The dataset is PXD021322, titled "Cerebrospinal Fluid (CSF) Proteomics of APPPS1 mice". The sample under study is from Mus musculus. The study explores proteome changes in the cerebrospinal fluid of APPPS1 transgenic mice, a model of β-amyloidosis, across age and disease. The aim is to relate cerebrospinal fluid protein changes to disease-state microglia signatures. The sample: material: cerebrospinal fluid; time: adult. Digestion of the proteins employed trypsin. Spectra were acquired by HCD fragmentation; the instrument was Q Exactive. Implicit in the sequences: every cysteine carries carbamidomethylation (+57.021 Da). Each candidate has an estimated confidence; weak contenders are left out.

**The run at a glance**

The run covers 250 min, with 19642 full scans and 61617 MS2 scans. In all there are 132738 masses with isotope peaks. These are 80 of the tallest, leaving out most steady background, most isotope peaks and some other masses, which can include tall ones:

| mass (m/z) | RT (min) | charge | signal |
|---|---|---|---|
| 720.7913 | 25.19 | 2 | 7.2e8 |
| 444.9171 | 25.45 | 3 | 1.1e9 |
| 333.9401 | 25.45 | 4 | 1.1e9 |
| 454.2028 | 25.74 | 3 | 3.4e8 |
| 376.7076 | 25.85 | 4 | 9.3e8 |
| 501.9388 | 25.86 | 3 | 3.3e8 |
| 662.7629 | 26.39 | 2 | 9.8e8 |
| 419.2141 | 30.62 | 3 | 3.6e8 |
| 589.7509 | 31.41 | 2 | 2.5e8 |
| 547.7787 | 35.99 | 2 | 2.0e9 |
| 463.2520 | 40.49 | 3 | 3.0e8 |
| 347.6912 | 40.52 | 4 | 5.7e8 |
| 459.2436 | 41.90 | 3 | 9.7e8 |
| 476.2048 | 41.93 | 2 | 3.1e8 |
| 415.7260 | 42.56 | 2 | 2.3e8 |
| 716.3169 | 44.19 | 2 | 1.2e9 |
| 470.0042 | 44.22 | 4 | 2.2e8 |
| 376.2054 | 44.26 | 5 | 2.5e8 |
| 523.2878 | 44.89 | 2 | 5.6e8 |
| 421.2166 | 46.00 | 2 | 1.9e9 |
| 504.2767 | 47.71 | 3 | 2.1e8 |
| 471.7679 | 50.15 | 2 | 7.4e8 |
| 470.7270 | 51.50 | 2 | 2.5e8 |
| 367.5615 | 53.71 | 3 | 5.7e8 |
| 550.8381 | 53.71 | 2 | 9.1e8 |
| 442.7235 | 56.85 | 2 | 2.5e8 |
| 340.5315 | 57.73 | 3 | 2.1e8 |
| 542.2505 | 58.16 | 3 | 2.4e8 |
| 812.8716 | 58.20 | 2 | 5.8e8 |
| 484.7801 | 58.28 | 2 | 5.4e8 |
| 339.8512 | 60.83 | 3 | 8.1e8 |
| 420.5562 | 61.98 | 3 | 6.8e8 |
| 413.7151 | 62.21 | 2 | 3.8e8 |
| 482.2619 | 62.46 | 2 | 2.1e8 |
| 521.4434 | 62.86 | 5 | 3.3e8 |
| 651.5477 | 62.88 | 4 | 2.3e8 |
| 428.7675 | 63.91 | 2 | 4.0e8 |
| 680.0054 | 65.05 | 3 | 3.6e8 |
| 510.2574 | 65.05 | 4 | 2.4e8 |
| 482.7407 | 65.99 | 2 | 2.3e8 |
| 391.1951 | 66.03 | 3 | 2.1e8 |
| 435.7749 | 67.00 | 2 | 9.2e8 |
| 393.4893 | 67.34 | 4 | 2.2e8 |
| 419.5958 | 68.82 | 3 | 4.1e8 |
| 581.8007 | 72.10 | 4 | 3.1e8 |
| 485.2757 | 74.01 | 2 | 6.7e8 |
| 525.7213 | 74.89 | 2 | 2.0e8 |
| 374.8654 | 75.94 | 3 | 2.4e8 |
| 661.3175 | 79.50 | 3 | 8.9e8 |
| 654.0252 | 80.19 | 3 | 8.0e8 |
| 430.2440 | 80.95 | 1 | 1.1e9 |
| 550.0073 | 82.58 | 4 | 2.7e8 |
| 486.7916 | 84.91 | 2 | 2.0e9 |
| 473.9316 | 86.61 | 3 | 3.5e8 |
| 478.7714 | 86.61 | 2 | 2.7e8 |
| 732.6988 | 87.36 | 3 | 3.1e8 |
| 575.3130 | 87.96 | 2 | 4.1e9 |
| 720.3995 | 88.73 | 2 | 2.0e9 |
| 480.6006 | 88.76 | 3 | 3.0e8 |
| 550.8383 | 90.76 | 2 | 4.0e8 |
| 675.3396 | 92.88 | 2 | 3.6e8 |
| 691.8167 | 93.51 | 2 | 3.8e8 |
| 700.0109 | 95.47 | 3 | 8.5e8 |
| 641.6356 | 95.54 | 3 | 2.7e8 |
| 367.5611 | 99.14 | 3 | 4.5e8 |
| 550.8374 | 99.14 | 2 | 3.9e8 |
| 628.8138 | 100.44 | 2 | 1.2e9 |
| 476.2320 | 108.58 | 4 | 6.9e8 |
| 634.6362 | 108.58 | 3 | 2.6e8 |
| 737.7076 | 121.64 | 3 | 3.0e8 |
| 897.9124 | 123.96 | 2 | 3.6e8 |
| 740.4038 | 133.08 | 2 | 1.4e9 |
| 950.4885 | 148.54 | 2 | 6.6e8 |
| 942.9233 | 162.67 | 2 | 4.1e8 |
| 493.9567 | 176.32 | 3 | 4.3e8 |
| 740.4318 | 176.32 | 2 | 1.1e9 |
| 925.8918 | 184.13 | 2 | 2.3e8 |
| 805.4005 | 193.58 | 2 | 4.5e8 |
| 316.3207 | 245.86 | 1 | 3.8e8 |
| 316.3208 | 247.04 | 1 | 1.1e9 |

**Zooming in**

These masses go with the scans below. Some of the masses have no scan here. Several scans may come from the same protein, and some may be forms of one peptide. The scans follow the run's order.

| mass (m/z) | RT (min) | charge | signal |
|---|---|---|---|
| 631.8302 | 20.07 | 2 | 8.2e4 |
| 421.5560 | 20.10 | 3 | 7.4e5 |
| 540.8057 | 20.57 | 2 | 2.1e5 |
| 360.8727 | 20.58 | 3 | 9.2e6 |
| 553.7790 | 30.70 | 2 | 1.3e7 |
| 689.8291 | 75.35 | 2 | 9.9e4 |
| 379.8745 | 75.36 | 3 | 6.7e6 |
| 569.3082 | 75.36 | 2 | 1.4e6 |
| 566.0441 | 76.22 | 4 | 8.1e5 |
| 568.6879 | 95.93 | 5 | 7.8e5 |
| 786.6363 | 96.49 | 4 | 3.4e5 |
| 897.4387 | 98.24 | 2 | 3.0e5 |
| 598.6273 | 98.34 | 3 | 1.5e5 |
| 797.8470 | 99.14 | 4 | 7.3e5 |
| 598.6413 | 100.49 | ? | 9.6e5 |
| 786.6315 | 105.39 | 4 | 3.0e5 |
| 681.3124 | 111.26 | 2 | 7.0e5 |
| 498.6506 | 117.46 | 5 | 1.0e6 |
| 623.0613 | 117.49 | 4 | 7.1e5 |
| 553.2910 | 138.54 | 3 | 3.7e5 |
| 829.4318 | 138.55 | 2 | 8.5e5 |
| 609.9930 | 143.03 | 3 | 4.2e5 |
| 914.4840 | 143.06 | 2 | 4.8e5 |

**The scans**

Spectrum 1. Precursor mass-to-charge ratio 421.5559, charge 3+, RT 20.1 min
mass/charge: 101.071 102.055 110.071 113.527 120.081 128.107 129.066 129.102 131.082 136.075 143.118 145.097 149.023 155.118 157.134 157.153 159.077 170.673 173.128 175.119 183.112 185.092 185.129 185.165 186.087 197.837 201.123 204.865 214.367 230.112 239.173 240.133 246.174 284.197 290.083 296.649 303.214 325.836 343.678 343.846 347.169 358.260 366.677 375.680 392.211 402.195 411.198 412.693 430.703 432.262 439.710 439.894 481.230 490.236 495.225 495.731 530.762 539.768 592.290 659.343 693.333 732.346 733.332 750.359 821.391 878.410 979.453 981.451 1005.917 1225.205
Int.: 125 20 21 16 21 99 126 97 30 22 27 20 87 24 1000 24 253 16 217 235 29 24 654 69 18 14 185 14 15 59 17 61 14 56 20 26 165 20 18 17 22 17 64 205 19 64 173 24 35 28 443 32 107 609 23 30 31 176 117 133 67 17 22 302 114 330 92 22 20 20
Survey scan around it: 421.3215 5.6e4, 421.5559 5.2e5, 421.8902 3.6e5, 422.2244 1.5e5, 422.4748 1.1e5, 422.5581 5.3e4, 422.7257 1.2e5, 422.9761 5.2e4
Possible identities: {"ALVTGAGTCEKR": 0.99}
Peaks accounted for:
* 101.071 = internal-GA-CO
* 102.055 = imm E
* 129.066 = internal-GA
* 131.082 = internal-TG-CO
* 157.134 = a2
* 159.077 = internal-TG
* 173.128 = internal-VT-CO
* 175.119 = y1
* 183.112 = internal-VT-H2O
* 185.129 = b2
* 186.087 = internal-GAG
* 201.123 = internal-VT
* 230.112 = internal-TGA
* 284.197 = b3
* 290.083 = internal-CE
* 296.649 = y4^2
* 303.214 = y2
* 347.169 = y5^2
* 366.677 = y6-H2O^2
* 375.680 = y6^2
* 402.195 = y7-H2O^2
* 411.198 = y7^2
* 430.703 = y8-H2O^2
* 432.262 = y3
* 439.710 = y8^2
* 481.230 = y9-H2O^2
* 490.236 = y9^2
* 530.762 = y10-H2O^2
* 539.768 = y10^2
* 592.290 = y4
* 693.333 = y5
* 732.346 = y6-H2O
* 733.332 = y6-NH3
* 750.359 = y6
* 821.391 = y7
* 878.410 = y8
* 979.453 = y9

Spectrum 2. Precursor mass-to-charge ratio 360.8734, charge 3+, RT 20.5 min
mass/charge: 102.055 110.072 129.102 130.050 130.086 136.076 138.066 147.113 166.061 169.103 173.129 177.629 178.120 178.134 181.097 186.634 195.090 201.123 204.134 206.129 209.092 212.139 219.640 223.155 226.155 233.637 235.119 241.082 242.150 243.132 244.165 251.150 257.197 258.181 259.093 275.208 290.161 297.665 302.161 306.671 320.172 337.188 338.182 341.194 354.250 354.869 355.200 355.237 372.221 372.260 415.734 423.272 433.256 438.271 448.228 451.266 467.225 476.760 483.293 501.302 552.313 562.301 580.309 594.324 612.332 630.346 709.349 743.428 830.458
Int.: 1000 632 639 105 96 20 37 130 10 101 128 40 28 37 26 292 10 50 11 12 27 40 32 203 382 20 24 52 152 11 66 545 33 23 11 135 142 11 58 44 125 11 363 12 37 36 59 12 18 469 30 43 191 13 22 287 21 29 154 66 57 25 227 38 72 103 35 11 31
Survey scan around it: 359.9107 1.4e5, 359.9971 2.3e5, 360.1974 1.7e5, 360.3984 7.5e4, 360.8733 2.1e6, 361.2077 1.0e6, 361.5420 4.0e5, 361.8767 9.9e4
Possible identities: {"HLSLEEPKK": 0.99}
Peaks accounted for:
* 102.055 = imm E
* 110.072 = imm H
* 129.102 = y1-H2O
* 130.086 = y1-NH3
* 147.113 = y1
* 173.129 = internal-LS-CO
* 178.120 = y3-NH3^2
* 186.634 = y3^2
* 201.123 = internal-LS
* 223.155 = a2
* 226.155 = internal-PK
* 241.082 = internal-EE-H2O
* 242.150 = y4-H2O^2
* 243.132 = internal-LE
* 251.150 = b2
* 257.197 = y2-H2O
* 258.181 = y2-NH3
* 259.093 = internal-EE
* 275.208 = y2
* 306.671 = y5-H2O^2
* 320.172 = b3-H2O
* 338.182 = b3
* 354.250 = y3-H2O
* 354.869 = p-H2O^3
* 355.200 = p-NH3^3
* 355.237 = y3-NH3
* 372.221 = y6^2
* 372.260 = y3
* 415.734 = y7^2
* 423.272 = a4
* 433.256 = b4-H2O
* 451.266 = b4
* 483.293 = y4-H2O
* 501.302 = y4
* 552.313 = a5
* 562.301 = b5-H2O
* 580.309 = b5
* 612.332 = y5-H2O
* 630.346 = y5
* 709.349 = b6
* 743.428 = y6
* 830.458 = y7

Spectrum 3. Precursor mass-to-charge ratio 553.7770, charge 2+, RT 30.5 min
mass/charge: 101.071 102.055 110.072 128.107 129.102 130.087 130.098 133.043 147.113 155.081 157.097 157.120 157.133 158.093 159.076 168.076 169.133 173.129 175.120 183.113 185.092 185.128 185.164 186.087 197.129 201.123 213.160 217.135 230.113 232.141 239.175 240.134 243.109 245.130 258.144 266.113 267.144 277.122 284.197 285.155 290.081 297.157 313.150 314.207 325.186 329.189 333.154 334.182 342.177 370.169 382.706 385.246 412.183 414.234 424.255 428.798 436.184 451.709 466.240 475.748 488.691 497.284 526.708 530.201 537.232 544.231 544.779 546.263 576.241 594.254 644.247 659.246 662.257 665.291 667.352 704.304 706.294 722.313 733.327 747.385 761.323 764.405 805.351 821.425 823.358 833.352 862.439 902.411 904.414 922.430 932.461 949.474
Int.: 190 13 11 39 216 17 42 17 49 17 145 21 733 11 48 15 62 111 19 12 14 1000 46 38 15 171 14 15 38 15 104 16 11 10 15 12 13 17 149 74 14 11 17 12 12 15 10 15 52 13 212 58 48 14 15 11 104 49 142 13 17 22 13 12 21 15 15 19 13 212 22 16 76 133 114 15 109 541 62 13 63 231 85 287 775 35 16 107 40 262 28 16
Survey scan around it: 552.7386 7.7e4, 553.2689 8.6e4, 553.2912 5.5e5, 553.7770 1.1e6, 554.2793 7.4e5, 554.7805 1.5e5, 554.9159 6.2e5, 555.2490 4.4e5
Compared with scan 1, this peptide measures about 156.11 Da lighter. Shared peaks include scan 1's b2 and b3. Shifted by that mass: that scan's y2 to 147.113 (y1 here), y4 to 436.184 (y3 here), y5 to 537.232 (y4 here), y6 to 594.254 (y5 here), y7 to 665.291 (y6 here).
Possible identities: {"ALVTGAGTCEK": 0.99}
Peaks accounted for:
* 102.055 = imm E
* 129.102 = y1-H2O
* 130.087 = y1-NH3
* 133.043 = imm C(cam)
* 147.113 = y1
* 157.133 = a2
* 159.076 = internal-TG
* 173.129 = internal-VT-CO
* 183.113 = internal-VT-H2O
* 185.128 = b2
* 185.164 = internal-LV-CO
* 186.087 = internal-GAG
* 201.123 = internal-VT
* 213.160 = internal-LV
* 230.113 = internal-TGA
* 258.144 = y2-H2O
* 284.197 = b3
* 290.081 = internal-CE
* 314.207 = internal-LVT
* 333.154 = y6^2
* 385.246 = b4
* 412.183 = y8^2
* 424.255 = b5-H2O
* 436.184 = y3
* 537.232 = y4
* 544.779 = p-H2O^2
* 576.241 = y5-H2O
* 594.254 = y5
* 665.291 = y6
* 704.304 = y7-H2O
* 722.313 = y7
* 805.351 = y8-H2O
* 823.358 = y8
* 904.414 = y9-H2O
* 922.430 = y9

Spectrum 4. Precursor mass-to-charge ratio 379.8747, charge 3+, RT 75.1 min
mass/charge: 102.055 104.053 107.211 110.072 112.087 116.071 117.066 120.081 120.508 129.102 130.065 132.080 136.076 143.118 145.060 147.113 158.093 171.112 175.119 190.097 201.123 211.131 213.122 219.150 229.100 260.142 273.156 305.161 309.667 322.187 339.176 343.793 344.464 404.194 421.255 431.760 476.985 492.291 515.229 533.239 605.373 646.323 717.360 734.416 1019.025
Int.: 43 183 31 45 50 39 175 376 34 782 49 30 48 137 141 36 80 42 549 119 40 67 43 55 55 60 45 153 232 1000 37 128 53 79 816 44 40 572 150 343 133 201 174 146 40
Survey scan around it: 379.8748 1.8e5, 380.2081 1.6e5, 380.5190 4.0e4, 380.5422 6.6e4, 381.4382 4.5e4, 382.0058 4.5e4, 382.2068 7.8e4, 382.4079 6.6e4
Possible identities: {"SGMKELAVFR": 0.99}
Peaks accounted for:
* 102.055 = imm E
* 104.053 = imm M
* 112.087 = imm R-NH3
* 117.066 = a2
* 120.081 = imm F
* 143.118 = internal-AV-CO
* 145.060 = b2
* 158.093 = y1-NH3
* 171.112 = internal-AV
* 175.119 = y1
* 211.131 = y3^2
* 260.142 = internal-MK
* 305.161 = y2-NH3
* 322.187 = y2
* 404.194 = b4
* 421.255 = y3
* 431.760 = y7^2
* 492.291 = y4
* 515.229 = b5-H2O
* 533.239 = b5
* 605.373 = y5
* 646.323 = b6
* 717.360 = b7
* 734.416 = y6

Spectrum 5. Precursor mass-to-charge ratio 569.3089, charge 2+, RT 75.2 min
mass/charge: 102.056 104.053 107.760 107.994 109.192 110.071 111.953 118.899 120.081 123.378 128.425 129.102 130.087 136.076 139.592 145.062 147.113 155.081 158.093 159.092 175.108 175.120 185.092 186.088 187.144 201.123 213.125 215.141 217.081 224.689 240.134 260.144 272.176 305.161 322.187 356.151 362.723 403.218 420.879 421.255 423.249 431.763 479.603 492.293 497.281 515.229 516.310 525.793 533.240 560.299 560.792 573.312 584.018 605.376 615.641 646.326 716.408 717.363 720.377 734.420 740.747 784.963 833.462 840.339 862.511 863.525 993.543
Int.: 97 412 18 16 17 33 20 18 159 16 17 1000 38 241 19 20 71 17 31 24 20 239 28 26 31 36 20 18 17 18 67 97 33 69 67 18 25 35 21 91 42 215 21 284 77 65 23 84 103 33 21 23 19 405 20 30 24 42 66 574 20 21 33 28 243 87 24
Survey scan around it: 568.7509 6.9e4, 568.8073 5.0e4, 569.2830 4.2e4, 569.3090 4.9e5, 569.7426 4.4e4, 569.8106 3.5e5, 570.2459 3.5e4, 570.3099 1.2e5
Same neutral mass as scan 4, in a different charge state and at about the same time. Recurring here: that scan's b7, y1, y2, y3, y4, y5, y6 and y7^2.
Possible identities: {"SGMKELAVFR": 0.99}
Peaks accounted for:
* 102.056 = imm E
* 104.053 = imm M
* 120.081 = imm F
* 145.062 = b2
* 158.093 = y1-NH3
* 175.120 = y1
* 260.144 = internal-MK
* 305.161 = y2-NH3
* 322.187 = y2
* 421.255 = y3
* 423.249 = y7-NH3^2
* 431.763 = y7^2
* 492.293 = y4
* 497.281 = y8^2
* 515.229 = b5-H2O
* 525.793 = y9^2
* 533.240 = b5
* 560.299 = p-H2O^2
* 560.792 = p-NH3^2
* 605.376 = y5
* 646.326 = b6
* 716.408 = y6-H2O
* 717.363 = b7
* 734.420 = y6
* 862.511 = y7
* 993.543 = y8

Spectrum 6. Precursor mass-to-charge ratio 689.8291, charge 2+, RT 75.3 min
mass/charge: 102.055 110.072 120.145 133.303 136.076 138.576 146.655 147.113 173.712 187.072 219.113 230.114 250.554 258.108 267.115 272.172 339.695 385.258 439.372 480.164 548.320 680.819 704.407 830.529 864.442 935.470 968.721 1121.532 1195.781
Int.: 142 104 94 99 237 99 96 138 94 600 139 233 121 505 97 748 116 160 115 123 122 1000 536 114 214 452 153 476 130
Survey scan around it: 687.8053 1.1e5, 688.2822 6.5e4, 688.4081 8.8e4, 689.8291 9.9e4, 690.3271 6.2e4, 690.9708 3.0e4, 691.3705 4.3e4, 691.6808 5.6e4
Possible identities: {"QEGEACGVYIPR": 0.90}
Peaks accounted for:
* 102.055 = imm E
* 136.076 = imm Y
* 187.072 = internal-EG
* 230.114 = a2
* 258.108 = b2
* 272.172 = y2
* 385.258 = y3
* 548.320 = y4
* 680.819 = p-H2O^2
* 704.407 = y6
* 864.442 = y7
* 935.470 = y8
* 1121.532 = y10

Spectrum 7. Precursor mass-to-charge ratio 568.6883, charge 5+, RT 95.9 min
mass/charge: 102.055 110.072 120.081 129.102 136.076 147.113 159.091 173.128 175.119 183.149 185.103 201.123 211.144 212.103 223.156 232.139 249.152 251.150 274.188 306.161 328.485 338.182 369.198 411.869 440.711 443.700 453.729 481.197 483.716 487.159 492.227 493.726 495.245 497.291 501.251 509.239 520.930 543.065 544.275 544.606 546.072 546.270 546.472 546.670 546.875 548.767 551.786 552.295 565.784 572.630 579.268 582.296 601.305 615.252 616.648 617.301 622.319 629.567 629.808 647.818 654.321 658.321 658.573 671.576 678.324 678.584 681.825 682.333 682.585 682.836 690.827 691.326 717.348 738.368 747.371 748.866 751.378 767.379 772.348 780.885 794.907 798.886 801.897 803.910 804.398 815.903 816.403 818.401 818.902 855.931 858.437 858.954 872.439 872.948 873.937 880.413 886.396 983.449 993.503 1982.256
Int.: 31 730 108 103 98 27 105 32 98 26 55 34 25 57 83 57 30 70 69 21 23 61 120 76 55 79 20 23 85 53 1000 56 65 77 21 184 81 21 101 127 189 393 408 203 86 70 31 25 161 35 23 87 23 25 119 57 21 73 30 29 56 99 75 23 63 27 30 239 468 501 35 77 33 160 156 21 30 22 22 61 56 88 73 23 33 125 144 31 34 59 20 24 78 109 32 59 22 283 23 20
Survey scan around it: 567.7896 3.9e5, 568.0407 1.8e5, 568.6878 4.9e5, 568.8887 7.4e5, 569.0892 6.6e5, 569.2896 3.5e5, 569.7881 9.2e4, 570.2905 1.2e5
Possible identities: {"LPDDRGPLEHLYSLHIPNCDKHGR": 0.98}
Peaks accounted for:
* 102.055 = imm E
* 110.072 = imm H
* 136.076 = imm Y
* 175.119 = y1
* 183.149 = a2
* 185.103 = y3^2
* 211.144 = b2
* 232.139 = y2
* 249.152 = y4^2
* 328.485 = y8^3
* 338.182 = internal-SLH
* 369.198 = y3
* 411.869 = y10^3
* 443.700 = y7^2
* 483.716 = y8-NH3^2
* 487.159 = internal-PNCD
* 492.227 = y8^2
* 497.291 = y4
* 546.072 = y23^5
* 546.270 = y23^5 isotope
* 546.472 = y23^5 2nd isotope
* 546.670 = y23^5 3rd isotope
* 548.767 = y9^2
* 565.784 = b10^2
* 615.252 = internal-PNCDK
* 617.301 = y10^2
* 622.319 = b11^2
* 654.321 = b6
* 717.348 = y12^2
* 738.368 = b13-H2O^2
* 747.371 = b13^2
* 751.378 = b7
* 772.348 = y6
* 794.907 = b14-H2O^2
* 798.886 = y13^2
* 803.910 = b14^2
* 872.439 = b15^2
* 872.948 = b15^2 isotope
* 886.396 = y7
* 983.449 = y8
* 993.503 = b9

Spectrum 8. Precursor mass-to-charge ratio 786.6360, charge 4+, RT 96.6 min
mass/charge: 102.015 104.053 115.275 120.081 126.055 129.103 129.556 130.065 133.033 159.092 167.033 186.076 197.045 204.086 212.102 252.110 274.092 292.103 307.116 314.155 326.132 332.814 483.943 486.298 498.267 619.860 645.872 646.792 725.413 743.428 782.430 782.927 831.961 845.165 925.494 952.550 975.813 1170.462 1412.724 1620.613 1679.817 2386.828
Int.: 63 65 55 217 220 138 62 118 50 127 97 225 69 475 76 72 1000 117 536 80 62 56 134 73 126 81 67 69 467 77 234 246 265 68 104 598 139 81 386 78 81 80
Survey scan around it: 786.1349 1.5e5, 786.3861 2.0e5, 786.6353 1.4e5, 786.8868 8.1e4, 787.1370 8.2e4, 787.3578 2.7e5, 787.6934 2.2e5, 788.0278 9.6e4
Possible identities: {"MSLNGQRGECWCVNPNTGKPIQGAPTIR with an M+2 precursor": 0.55, "MSLN[+0.9840]GQRGECWCVNPNTGKPIQGAPTIR with an M+1 precursor": 0.05}
A deamidated peptide is hard to tell from a heavier isotope of the unmodified one.
Peaks accounted for, assuming the first:
* 104.053 = imm M
* 159.092 = imm W
* 314.155 = b3-H2O
* 483.943 = y14^3
* 486.298 = y4
* 498.267 = internal-PNTGK
* 619.860 = y12^2
* 725.413 = y14^2
* 782.430 = y15^2
* 782.927 = y15^2 isotope
* 831.961 = y16^2
* 952.550 = y9

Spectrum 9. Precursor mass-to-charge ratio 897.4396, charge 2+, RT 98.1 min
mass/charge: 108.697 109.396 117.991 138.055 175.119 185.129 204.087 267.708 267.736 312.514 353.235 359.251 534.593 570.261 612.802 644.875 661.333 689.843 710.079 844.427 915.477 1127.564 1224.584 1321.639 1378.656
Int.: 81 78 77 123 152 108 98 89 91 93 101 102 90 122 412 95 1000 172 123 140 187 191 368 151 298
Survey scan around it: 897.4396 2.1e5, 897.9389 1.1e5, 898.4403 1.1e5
Possible identities: {"LAACGPPPDAPCAELVR": 0.99}
Peaks accounted for:
* 175.119 = y1
* 185.129 = b2
* 570.261 = b6
* 612.802 = y11^2
* 661.333 = y12^2
* 689.843 = y13^2
* 844.427 = y7
* 915.477 = y8
* 1127.564 = y10
* 1224.584 = y11
* 1321.639 = y12
* 1378.656 = y13

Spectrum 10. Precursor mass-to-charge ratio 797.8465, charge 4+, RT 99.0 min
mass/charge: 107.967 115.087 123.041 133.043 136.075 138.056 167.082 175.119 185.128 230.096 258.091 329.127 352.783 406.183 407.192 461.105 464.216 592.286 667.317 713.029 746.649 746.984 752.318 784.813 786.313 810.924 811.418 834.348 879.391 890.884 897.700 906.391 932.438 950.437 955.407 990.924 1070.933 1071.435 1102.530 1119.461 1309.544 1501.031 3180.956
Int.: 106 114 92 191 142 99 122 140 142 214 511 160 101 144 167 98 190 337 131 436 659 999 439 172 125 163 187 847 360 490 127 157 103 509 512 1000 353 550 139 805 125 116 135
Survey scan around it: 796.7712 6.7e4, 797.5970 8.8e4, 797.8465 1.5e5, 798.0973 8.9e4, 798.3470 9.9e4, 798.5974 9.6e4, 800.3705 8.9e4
Possible identities: {"LAACGPPPDAPCAELVREPGCGCCSVCAR with an M+1 precursor": 0.99}
Peaks accounted for:
* 133.043 = imm C(cam)
* 175.119 = y1
* 185.128 = b2
* 230.096 = internal-PC-CO
* 258.091 = internal-PC
* 329.127 = internal-APC
* 406.183 = y3
* 407.192 = internal-PPPD
* 592.286 = y5
* 667.317 = b7
* 746.649 = y19^3
* 746.984 = y19^3 isotope
* 752.318 = y6
* 784.813 = y13^2
* 834.348 = y14^2
* 879.391 = b9
* 890.884 = y15^2
* 932.438 = b10-H2O
* 950.437 = b10
* 955.407 = y16^2
* 990.924 = y17^2
* 1070.933 = y18^2
* 1071.435 = y18^2 isotope
* 1119.461 = y19^2
* 1309.544 = y23^2

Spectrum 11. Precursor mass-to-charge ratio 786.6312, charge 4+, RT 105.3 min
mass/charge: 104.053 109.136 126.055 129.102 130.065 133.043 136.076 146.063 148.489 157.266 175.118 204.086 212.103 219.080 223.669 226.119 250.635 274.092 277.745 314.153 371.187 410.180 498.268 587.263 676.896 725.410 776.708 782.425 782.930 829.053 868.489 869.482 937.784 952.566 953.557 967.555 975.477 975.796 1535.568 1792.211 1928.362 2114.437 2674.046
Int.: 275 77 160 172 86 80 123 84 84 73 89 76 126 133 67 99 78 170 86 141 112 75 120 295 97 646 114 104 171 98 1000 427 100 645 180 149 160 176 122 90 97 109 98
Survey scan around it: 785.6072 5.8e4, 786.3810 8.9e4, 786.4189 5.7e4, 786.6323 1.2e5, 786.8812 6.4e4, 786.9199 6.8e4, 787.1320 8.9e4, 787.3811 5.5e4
Possible identities: {"MSLN[+0.9840]GQRGECWCVNPNTGKPIQGAPTIR with an M+1 precursor": 0.55, "MSLNGQRGECWCVN[+0.9840]PNTGKPIQGAPTIR with an M+1 precursor": 0.30}
Peaks accounted for, assuming the first:
* 104.053 = imm M
* 133.043 = imm C(cam)
* 175.118 = y1
* 219.080 = b2
* 226.119 = internal-GAP
* 314.153 = b3-H2O
* 498.268 = internal-PNTGK
* 676.896 = y13^2
* 725.410 = y14^2
* 782.425 = y15^2
* 782.930 = y15^2 isotope
* 937.784 = y25^3
* 952.566 = y9
* 975.477 = y26^3

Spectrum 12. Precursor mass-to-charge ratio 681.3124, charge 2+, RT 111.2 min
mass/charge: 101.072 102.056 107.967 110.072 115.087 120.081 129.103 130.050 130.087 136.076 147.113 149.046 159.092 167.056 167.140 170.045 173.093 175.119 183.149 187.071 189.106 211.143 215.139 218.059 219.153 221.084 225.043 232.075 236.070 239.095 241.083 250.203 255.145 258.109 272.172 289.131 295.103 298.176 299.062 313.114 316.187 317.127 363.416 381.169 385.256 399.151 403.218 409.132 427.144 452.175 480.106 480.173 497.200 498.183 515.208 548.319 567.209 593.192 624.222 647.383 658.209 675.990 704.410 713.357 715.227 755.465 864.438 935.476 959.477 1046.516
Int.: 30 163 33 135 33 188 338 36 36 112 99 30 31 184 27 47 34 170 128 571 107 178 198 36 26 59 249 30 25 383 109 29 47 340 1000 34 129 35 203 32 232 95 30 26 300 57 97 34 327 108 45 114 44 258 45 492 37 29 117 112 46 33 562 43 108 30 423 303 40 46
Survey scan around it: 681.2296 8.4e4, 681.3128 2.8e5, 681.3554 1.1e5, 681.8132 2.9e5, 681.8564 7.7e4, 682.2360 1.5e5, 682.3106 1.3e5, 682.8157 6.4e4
Compared with scan 6, this peptide measures about 17.03 Da lighter. Shared peaks include that scan's y2, y3, y4, y6, y7 and y8.
Possible identities: {"[-17.0265]-QEGEACGVYIPR": 0.99}
Peaks accounted for:
* 101.072 = imm Q
* 102.056 = imm E
* 136.076 = imm Y
* 175.119 = y1
* 183.149 = internal-IP-CO
* 187.071 = internal-EG
* 211.143 = internal-IP
* 218.059 = internal-CG
* 232.075 = internal-AC
* 241.083 = b2
* 255.145 = y2-NH3
* 258.109 = internal-GEA
* 272.172 = y2
* 317.127 = internal-CGV
* 385.256 = y3
* 399.151 = a4
* 409.132 = b4-H2O
* 427.144 = b4
* 480.173 = b5-H2O
* 498.183 = b5
* 548.319 = y4
* 647.383 = y5
* 658.209 = b6
* 704.410 = y6
* 715.227 = b7
* 864.438 = y7
* 935.476 = y8
* 1046.516 = y9-H2O

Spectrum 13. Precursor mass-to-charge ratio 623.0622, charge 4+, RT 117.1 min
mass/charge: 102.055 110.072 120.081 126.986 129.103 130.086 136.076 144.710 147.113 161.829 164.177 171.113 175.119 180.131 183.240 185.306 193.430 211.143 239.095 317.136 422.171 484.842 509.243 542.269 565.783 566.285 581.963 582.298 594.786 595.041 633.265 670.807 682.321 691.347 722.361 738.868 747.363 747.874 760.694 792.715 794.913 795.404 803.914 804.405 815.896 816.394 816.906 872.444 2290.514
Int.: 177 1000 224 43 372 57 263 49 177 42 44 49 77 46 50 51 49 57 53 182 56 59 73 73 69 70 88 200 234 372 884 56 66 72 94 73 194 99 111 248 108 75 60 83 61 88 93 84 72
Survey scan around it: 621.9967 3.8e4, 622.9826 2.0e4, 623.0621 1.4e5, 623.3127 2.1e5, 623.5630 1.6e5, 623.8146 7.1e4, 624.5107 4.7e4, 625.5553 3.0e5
Relative to scan 7, this peptide measures about 350.19 Da lighter. Shared peaks include that scan's b2, b10^2, b13^2, b14^2 and b15^2. Shifted by that mass, divided by the ion's charge: scan 7's y6 to 422.171 (y3 here), y8 to 633.265 (y5 here), y8^2 to 317.136 (y5^2 here), y12^2 to 542.269 (y9^2 here).
Possible identities: {"LPDDRGPLEHLYSLHIPNCDK": 0.99}
Peaks accounted for:
* 102.055 = imm E
* 110.072 = imm H
* 129.103 = y1-H2O
* 130.086 = y1-NH3
* 136.076 = imm Y
* 147.113 = y1
* 211.143 = b2
* 317.136 = y5^2
* 422.171 = y3
* 542.269 = y9^2
* 565.783 = b10^2
* 566.285 = b10^2 isotope
* 581.963 = b15^3
* 594.786 = y20^4
* 595.041 = y20^4 isotope
* 633.265 = y5
* 738.868 = b13-NH3^2
* 747.363 = b13^2
* 792.715 = y20^3
* 794.913 = b14-H2O^2
* 795.404 = b14-NH3^2
* 803.914 = b14^2
* 872.444 = b15^2

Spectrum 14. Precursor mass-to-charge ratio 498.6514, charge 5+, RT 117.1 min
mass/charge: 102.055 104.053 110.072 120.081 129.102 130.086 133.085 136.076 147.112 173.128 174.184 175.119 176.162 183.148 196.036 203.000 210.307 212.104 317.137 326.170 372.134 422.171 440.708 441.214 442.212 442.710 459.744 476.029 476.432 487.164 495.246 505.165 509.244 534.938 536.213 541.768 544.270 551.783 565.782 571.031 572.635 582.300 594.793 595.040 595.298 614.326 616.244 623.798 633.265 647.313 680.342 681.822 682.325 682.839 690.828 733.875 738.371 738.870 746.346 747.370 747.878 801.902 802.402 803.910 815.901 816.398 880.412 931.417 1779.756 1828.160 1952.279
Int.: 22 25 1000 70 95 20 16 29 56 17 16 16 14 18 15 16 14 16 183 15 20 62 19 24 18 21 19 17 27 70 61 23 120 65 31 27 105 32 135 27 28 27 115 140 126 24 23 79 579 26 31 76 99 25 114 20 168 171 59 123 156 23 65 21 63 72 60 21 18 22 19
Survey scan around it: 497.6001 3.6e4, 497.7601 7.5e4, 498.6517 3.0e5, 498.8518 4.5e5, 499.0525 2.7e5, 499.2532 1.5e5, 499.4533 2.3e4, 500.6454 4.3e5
The same neutral mass as scan 13, in a different charge state and at about the same time. Recurring here: scan 13's b10^2, b13^2, b14^2, y1, y3, y5 and y5^2.
Possible identities: {"LPDDRGPLEHLYSLHIPNCDK": 0.98}
Peaks accounted for:
* 102.055 = imm E
* 110.072 = imm H
* 129.102 = y1-H2O
* 130.086 = y1-NH3
* 136.076 = imm Y
* 147.112 = y1
* 183.148 = a2
* 212.104 = internal-PN
* 317.137 = y5^2
* 326.170 = b3
* 372.134 = internal-PNC
* 422.171 = y3
* 442.212 = y7^2
* 495.246 = p-NH3^5
* 536.213 = y4
* 565.782 = b10^2
* 616.244 = y5-NH3
* 623.798 = y10^2
* 633.265 = y5
* 680.342 = y11^2
* 738.371 = b13-H2O^2
* 738.870 = b13-NH3^2
* 746.346 = y6
* 747.370 = b13^2
* 747.878 = b13^2 isotope
* 803.910 = b14^2

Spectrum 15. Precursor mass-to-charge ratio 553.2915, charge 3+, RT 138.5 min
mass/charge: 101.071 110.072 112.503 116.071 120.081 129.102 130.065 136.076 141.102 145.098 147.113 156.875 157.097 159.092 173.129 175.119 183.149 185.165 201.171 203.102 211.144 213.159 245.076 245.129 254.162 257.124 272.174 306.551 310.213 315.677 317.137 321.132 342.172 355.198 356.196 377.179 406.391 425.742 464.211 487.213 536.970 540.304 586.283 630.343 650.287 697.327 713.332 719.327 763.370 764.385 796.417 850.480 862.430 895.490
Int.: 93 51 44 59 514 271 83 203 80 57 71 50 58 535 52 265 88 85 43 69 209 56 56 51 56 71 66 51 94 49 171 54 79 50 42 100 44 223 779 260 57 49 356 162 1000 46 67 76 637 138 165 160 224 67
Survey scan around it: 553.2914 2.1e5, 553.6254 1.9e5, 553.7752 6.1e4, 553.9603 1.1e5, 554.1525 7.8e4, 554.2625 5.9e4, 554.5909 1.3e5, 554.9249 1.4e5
Possible identities: {"TEQQVPLVLWSSDR": 0.99}
Peaks accounted for:
* 101.071 = imm Q
* 159.092 = imm W
* 175.119 = y1
* 183.149 = internal-PL-CO
* 185.165 = internal-LV-CO
* 203.102 = a2
* 211.144 = internal-PL
* 213.159 = internal-LV
* 257.124 = internal-QQ
* 310.213 = internal-VPL
* 317.137 = y5-NH3^2
* 377.179 = y3
* 464.211 = y4
* 487.213 = b4
* 586.283 = b5
* 650.287 = y5
* 763.370 = y6
* 796.417 = b7
* 862.430 = y7
* 895.490 = b8

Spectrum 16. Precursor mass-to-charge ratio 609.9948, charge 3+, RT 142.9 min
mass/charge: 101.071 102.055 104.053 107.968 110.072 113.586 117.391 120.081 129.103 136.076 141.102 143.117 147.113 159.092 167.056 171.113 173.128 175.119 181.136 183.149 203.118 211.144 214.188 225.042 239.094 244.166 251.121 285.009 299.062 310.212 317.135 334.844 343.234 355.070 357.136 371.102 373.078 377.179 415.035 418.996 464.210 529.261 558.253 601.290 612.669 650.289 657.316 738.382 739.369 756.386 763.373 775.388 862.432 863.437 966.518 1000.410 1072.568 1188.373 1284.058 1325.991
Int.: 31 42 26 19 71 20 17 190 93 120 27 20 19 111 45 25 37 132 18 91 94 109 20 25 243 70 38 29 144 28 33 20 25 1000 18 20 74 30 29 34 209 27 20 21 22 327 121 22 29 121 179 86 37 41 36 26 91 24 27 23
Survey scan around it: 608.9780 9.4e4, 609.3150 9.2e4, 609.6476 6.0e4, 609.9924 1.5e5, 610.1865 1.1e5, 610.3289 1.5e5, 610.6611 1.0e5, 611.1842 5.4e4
Relative to scan 15, the neutral mass is about 170.11 Da heavier. The peaks in common include scan 15's y1, y3, y4, y5, y6 and y7. Shifted by that mass: that scan's b4 to 657.316 (b6 here), b5 to 756.386 (b7 here), b7 to 966.518 (b9 here).
Possible identities: {"VATEQQVPLVLWSSDR": 0.99}
Peaks accounted for:
* 101.071 = imm Q
* 102.055 = imm E
* 143.117 = a2
* 159.092 = imm W
* 171.113 = b2
* 175.119 = y1
* 244.166 = a3
* 310.212 = internal-VPL
* 317.135 = y5-NH3^2
* 377.179 = y3
* 464.210 = y4
* 529.261 = b5
* 650.289 = y5
* 657.316 = b6
* 738.382 = b7-H2O
* 739.369 = b7-NH3
* 756.386 = b7
* 763.373 = y6
* 862.432 = y7
* 966.518 = b9
* 1072.568 = y9

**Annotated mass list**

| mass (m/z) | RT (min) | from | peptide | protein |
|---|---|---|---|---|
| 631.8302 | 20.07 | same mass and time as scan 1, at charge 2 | ALVTGAGTCEKR | Igfbp2 |
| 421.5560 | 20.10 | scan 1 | ALVTGAGTCEKR | Igfbp2 |
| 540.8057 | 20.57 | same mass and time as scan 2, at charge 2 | HLSLEEPKK | Igfbp2 |
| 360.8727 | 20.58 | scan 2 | HLSLEEPKK | Igfbp2 |
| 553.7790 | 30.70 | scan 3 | ALVTGAGTCEK | Igfbp2 |
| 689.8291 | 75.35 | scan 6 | QEGEACGVYIPR | Igfbp2 |
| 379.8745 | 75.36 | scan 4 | SGMKELAVFR | Igfbp2 |
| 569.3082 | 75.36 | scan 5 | SGMKELAVFR | Igfbp2 |
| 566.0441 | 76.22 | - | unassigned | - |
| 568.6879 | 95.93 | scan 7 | LPDDRGPLEHLYSLHIPNCDKHGR | Igfbp2 |
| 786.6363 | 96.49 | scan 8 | MSLNGQRGECWCVNPNTGKPIQGAPTIR with an M+2 precursor (uncertain) | Igfbp2, if the peptide is right |
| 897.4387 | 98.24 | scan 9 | LAACGPPPDAPCAELVR | Igfbp2 |
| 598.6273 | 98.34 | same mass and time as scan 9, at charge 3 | LAACGPPPDAPCAELVR | Igfbp2 |
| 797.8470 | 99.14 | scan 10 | LAACGPPPDAPCAELVREPGCGCCSVCAR with an M+1 precursor | Igfbp2 |
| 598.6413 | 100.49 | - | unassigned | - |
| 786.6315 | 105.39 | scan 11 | MSLN[+0.9840]GQRGECWCVNPNTGKPIQGAPTIR with an M+1 precursor (uncertain) | Igfbp2 |
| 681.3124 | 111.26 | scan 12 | [-17.0265]-QEGEACGVYIPR | Igfbp2 |
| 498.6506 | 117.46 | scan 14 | LPDDRGPLEHLYSLHIPNCDK | Igfbp2 |
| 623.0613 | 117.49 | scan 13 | LPDDRGPLEHLYSLHIPNCDK | Igfbp2 |
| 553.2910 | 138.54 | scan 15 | TEQQVPLVLWSSDR | Atp6ap1 |
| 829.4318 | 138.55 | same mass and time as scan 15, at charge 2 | TEQQVPLVLWSSDR | Atp6ap1 |
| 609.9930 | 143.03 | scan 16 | VATEQQVPLVLWSSDR | Atp6ap1 |
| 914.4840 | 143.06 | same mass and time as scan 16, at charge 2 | VATEQQVPLVLWSSDR | Atp6ap1 |

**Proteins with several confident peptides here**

- Scans 1, 2, 3, 4, 5, 6, 7, 9, 10, 11, 12, 13 and 14: 10 peptides of Insulin-like growth factor-binding protein 2 (Igfbp2, P47877). These scans cover residues 48-88, 107-118, 164-173, 189-197, 223-246 and 254-281 of its 305 residues. Scan 8 may belong here too.
- Scans 15 and 16: 2 peptides of V-type proton ATPase subunit S1 (Atp6ap1, Q9R1Q9). These scans cover residues 33-48 of its 463 residues.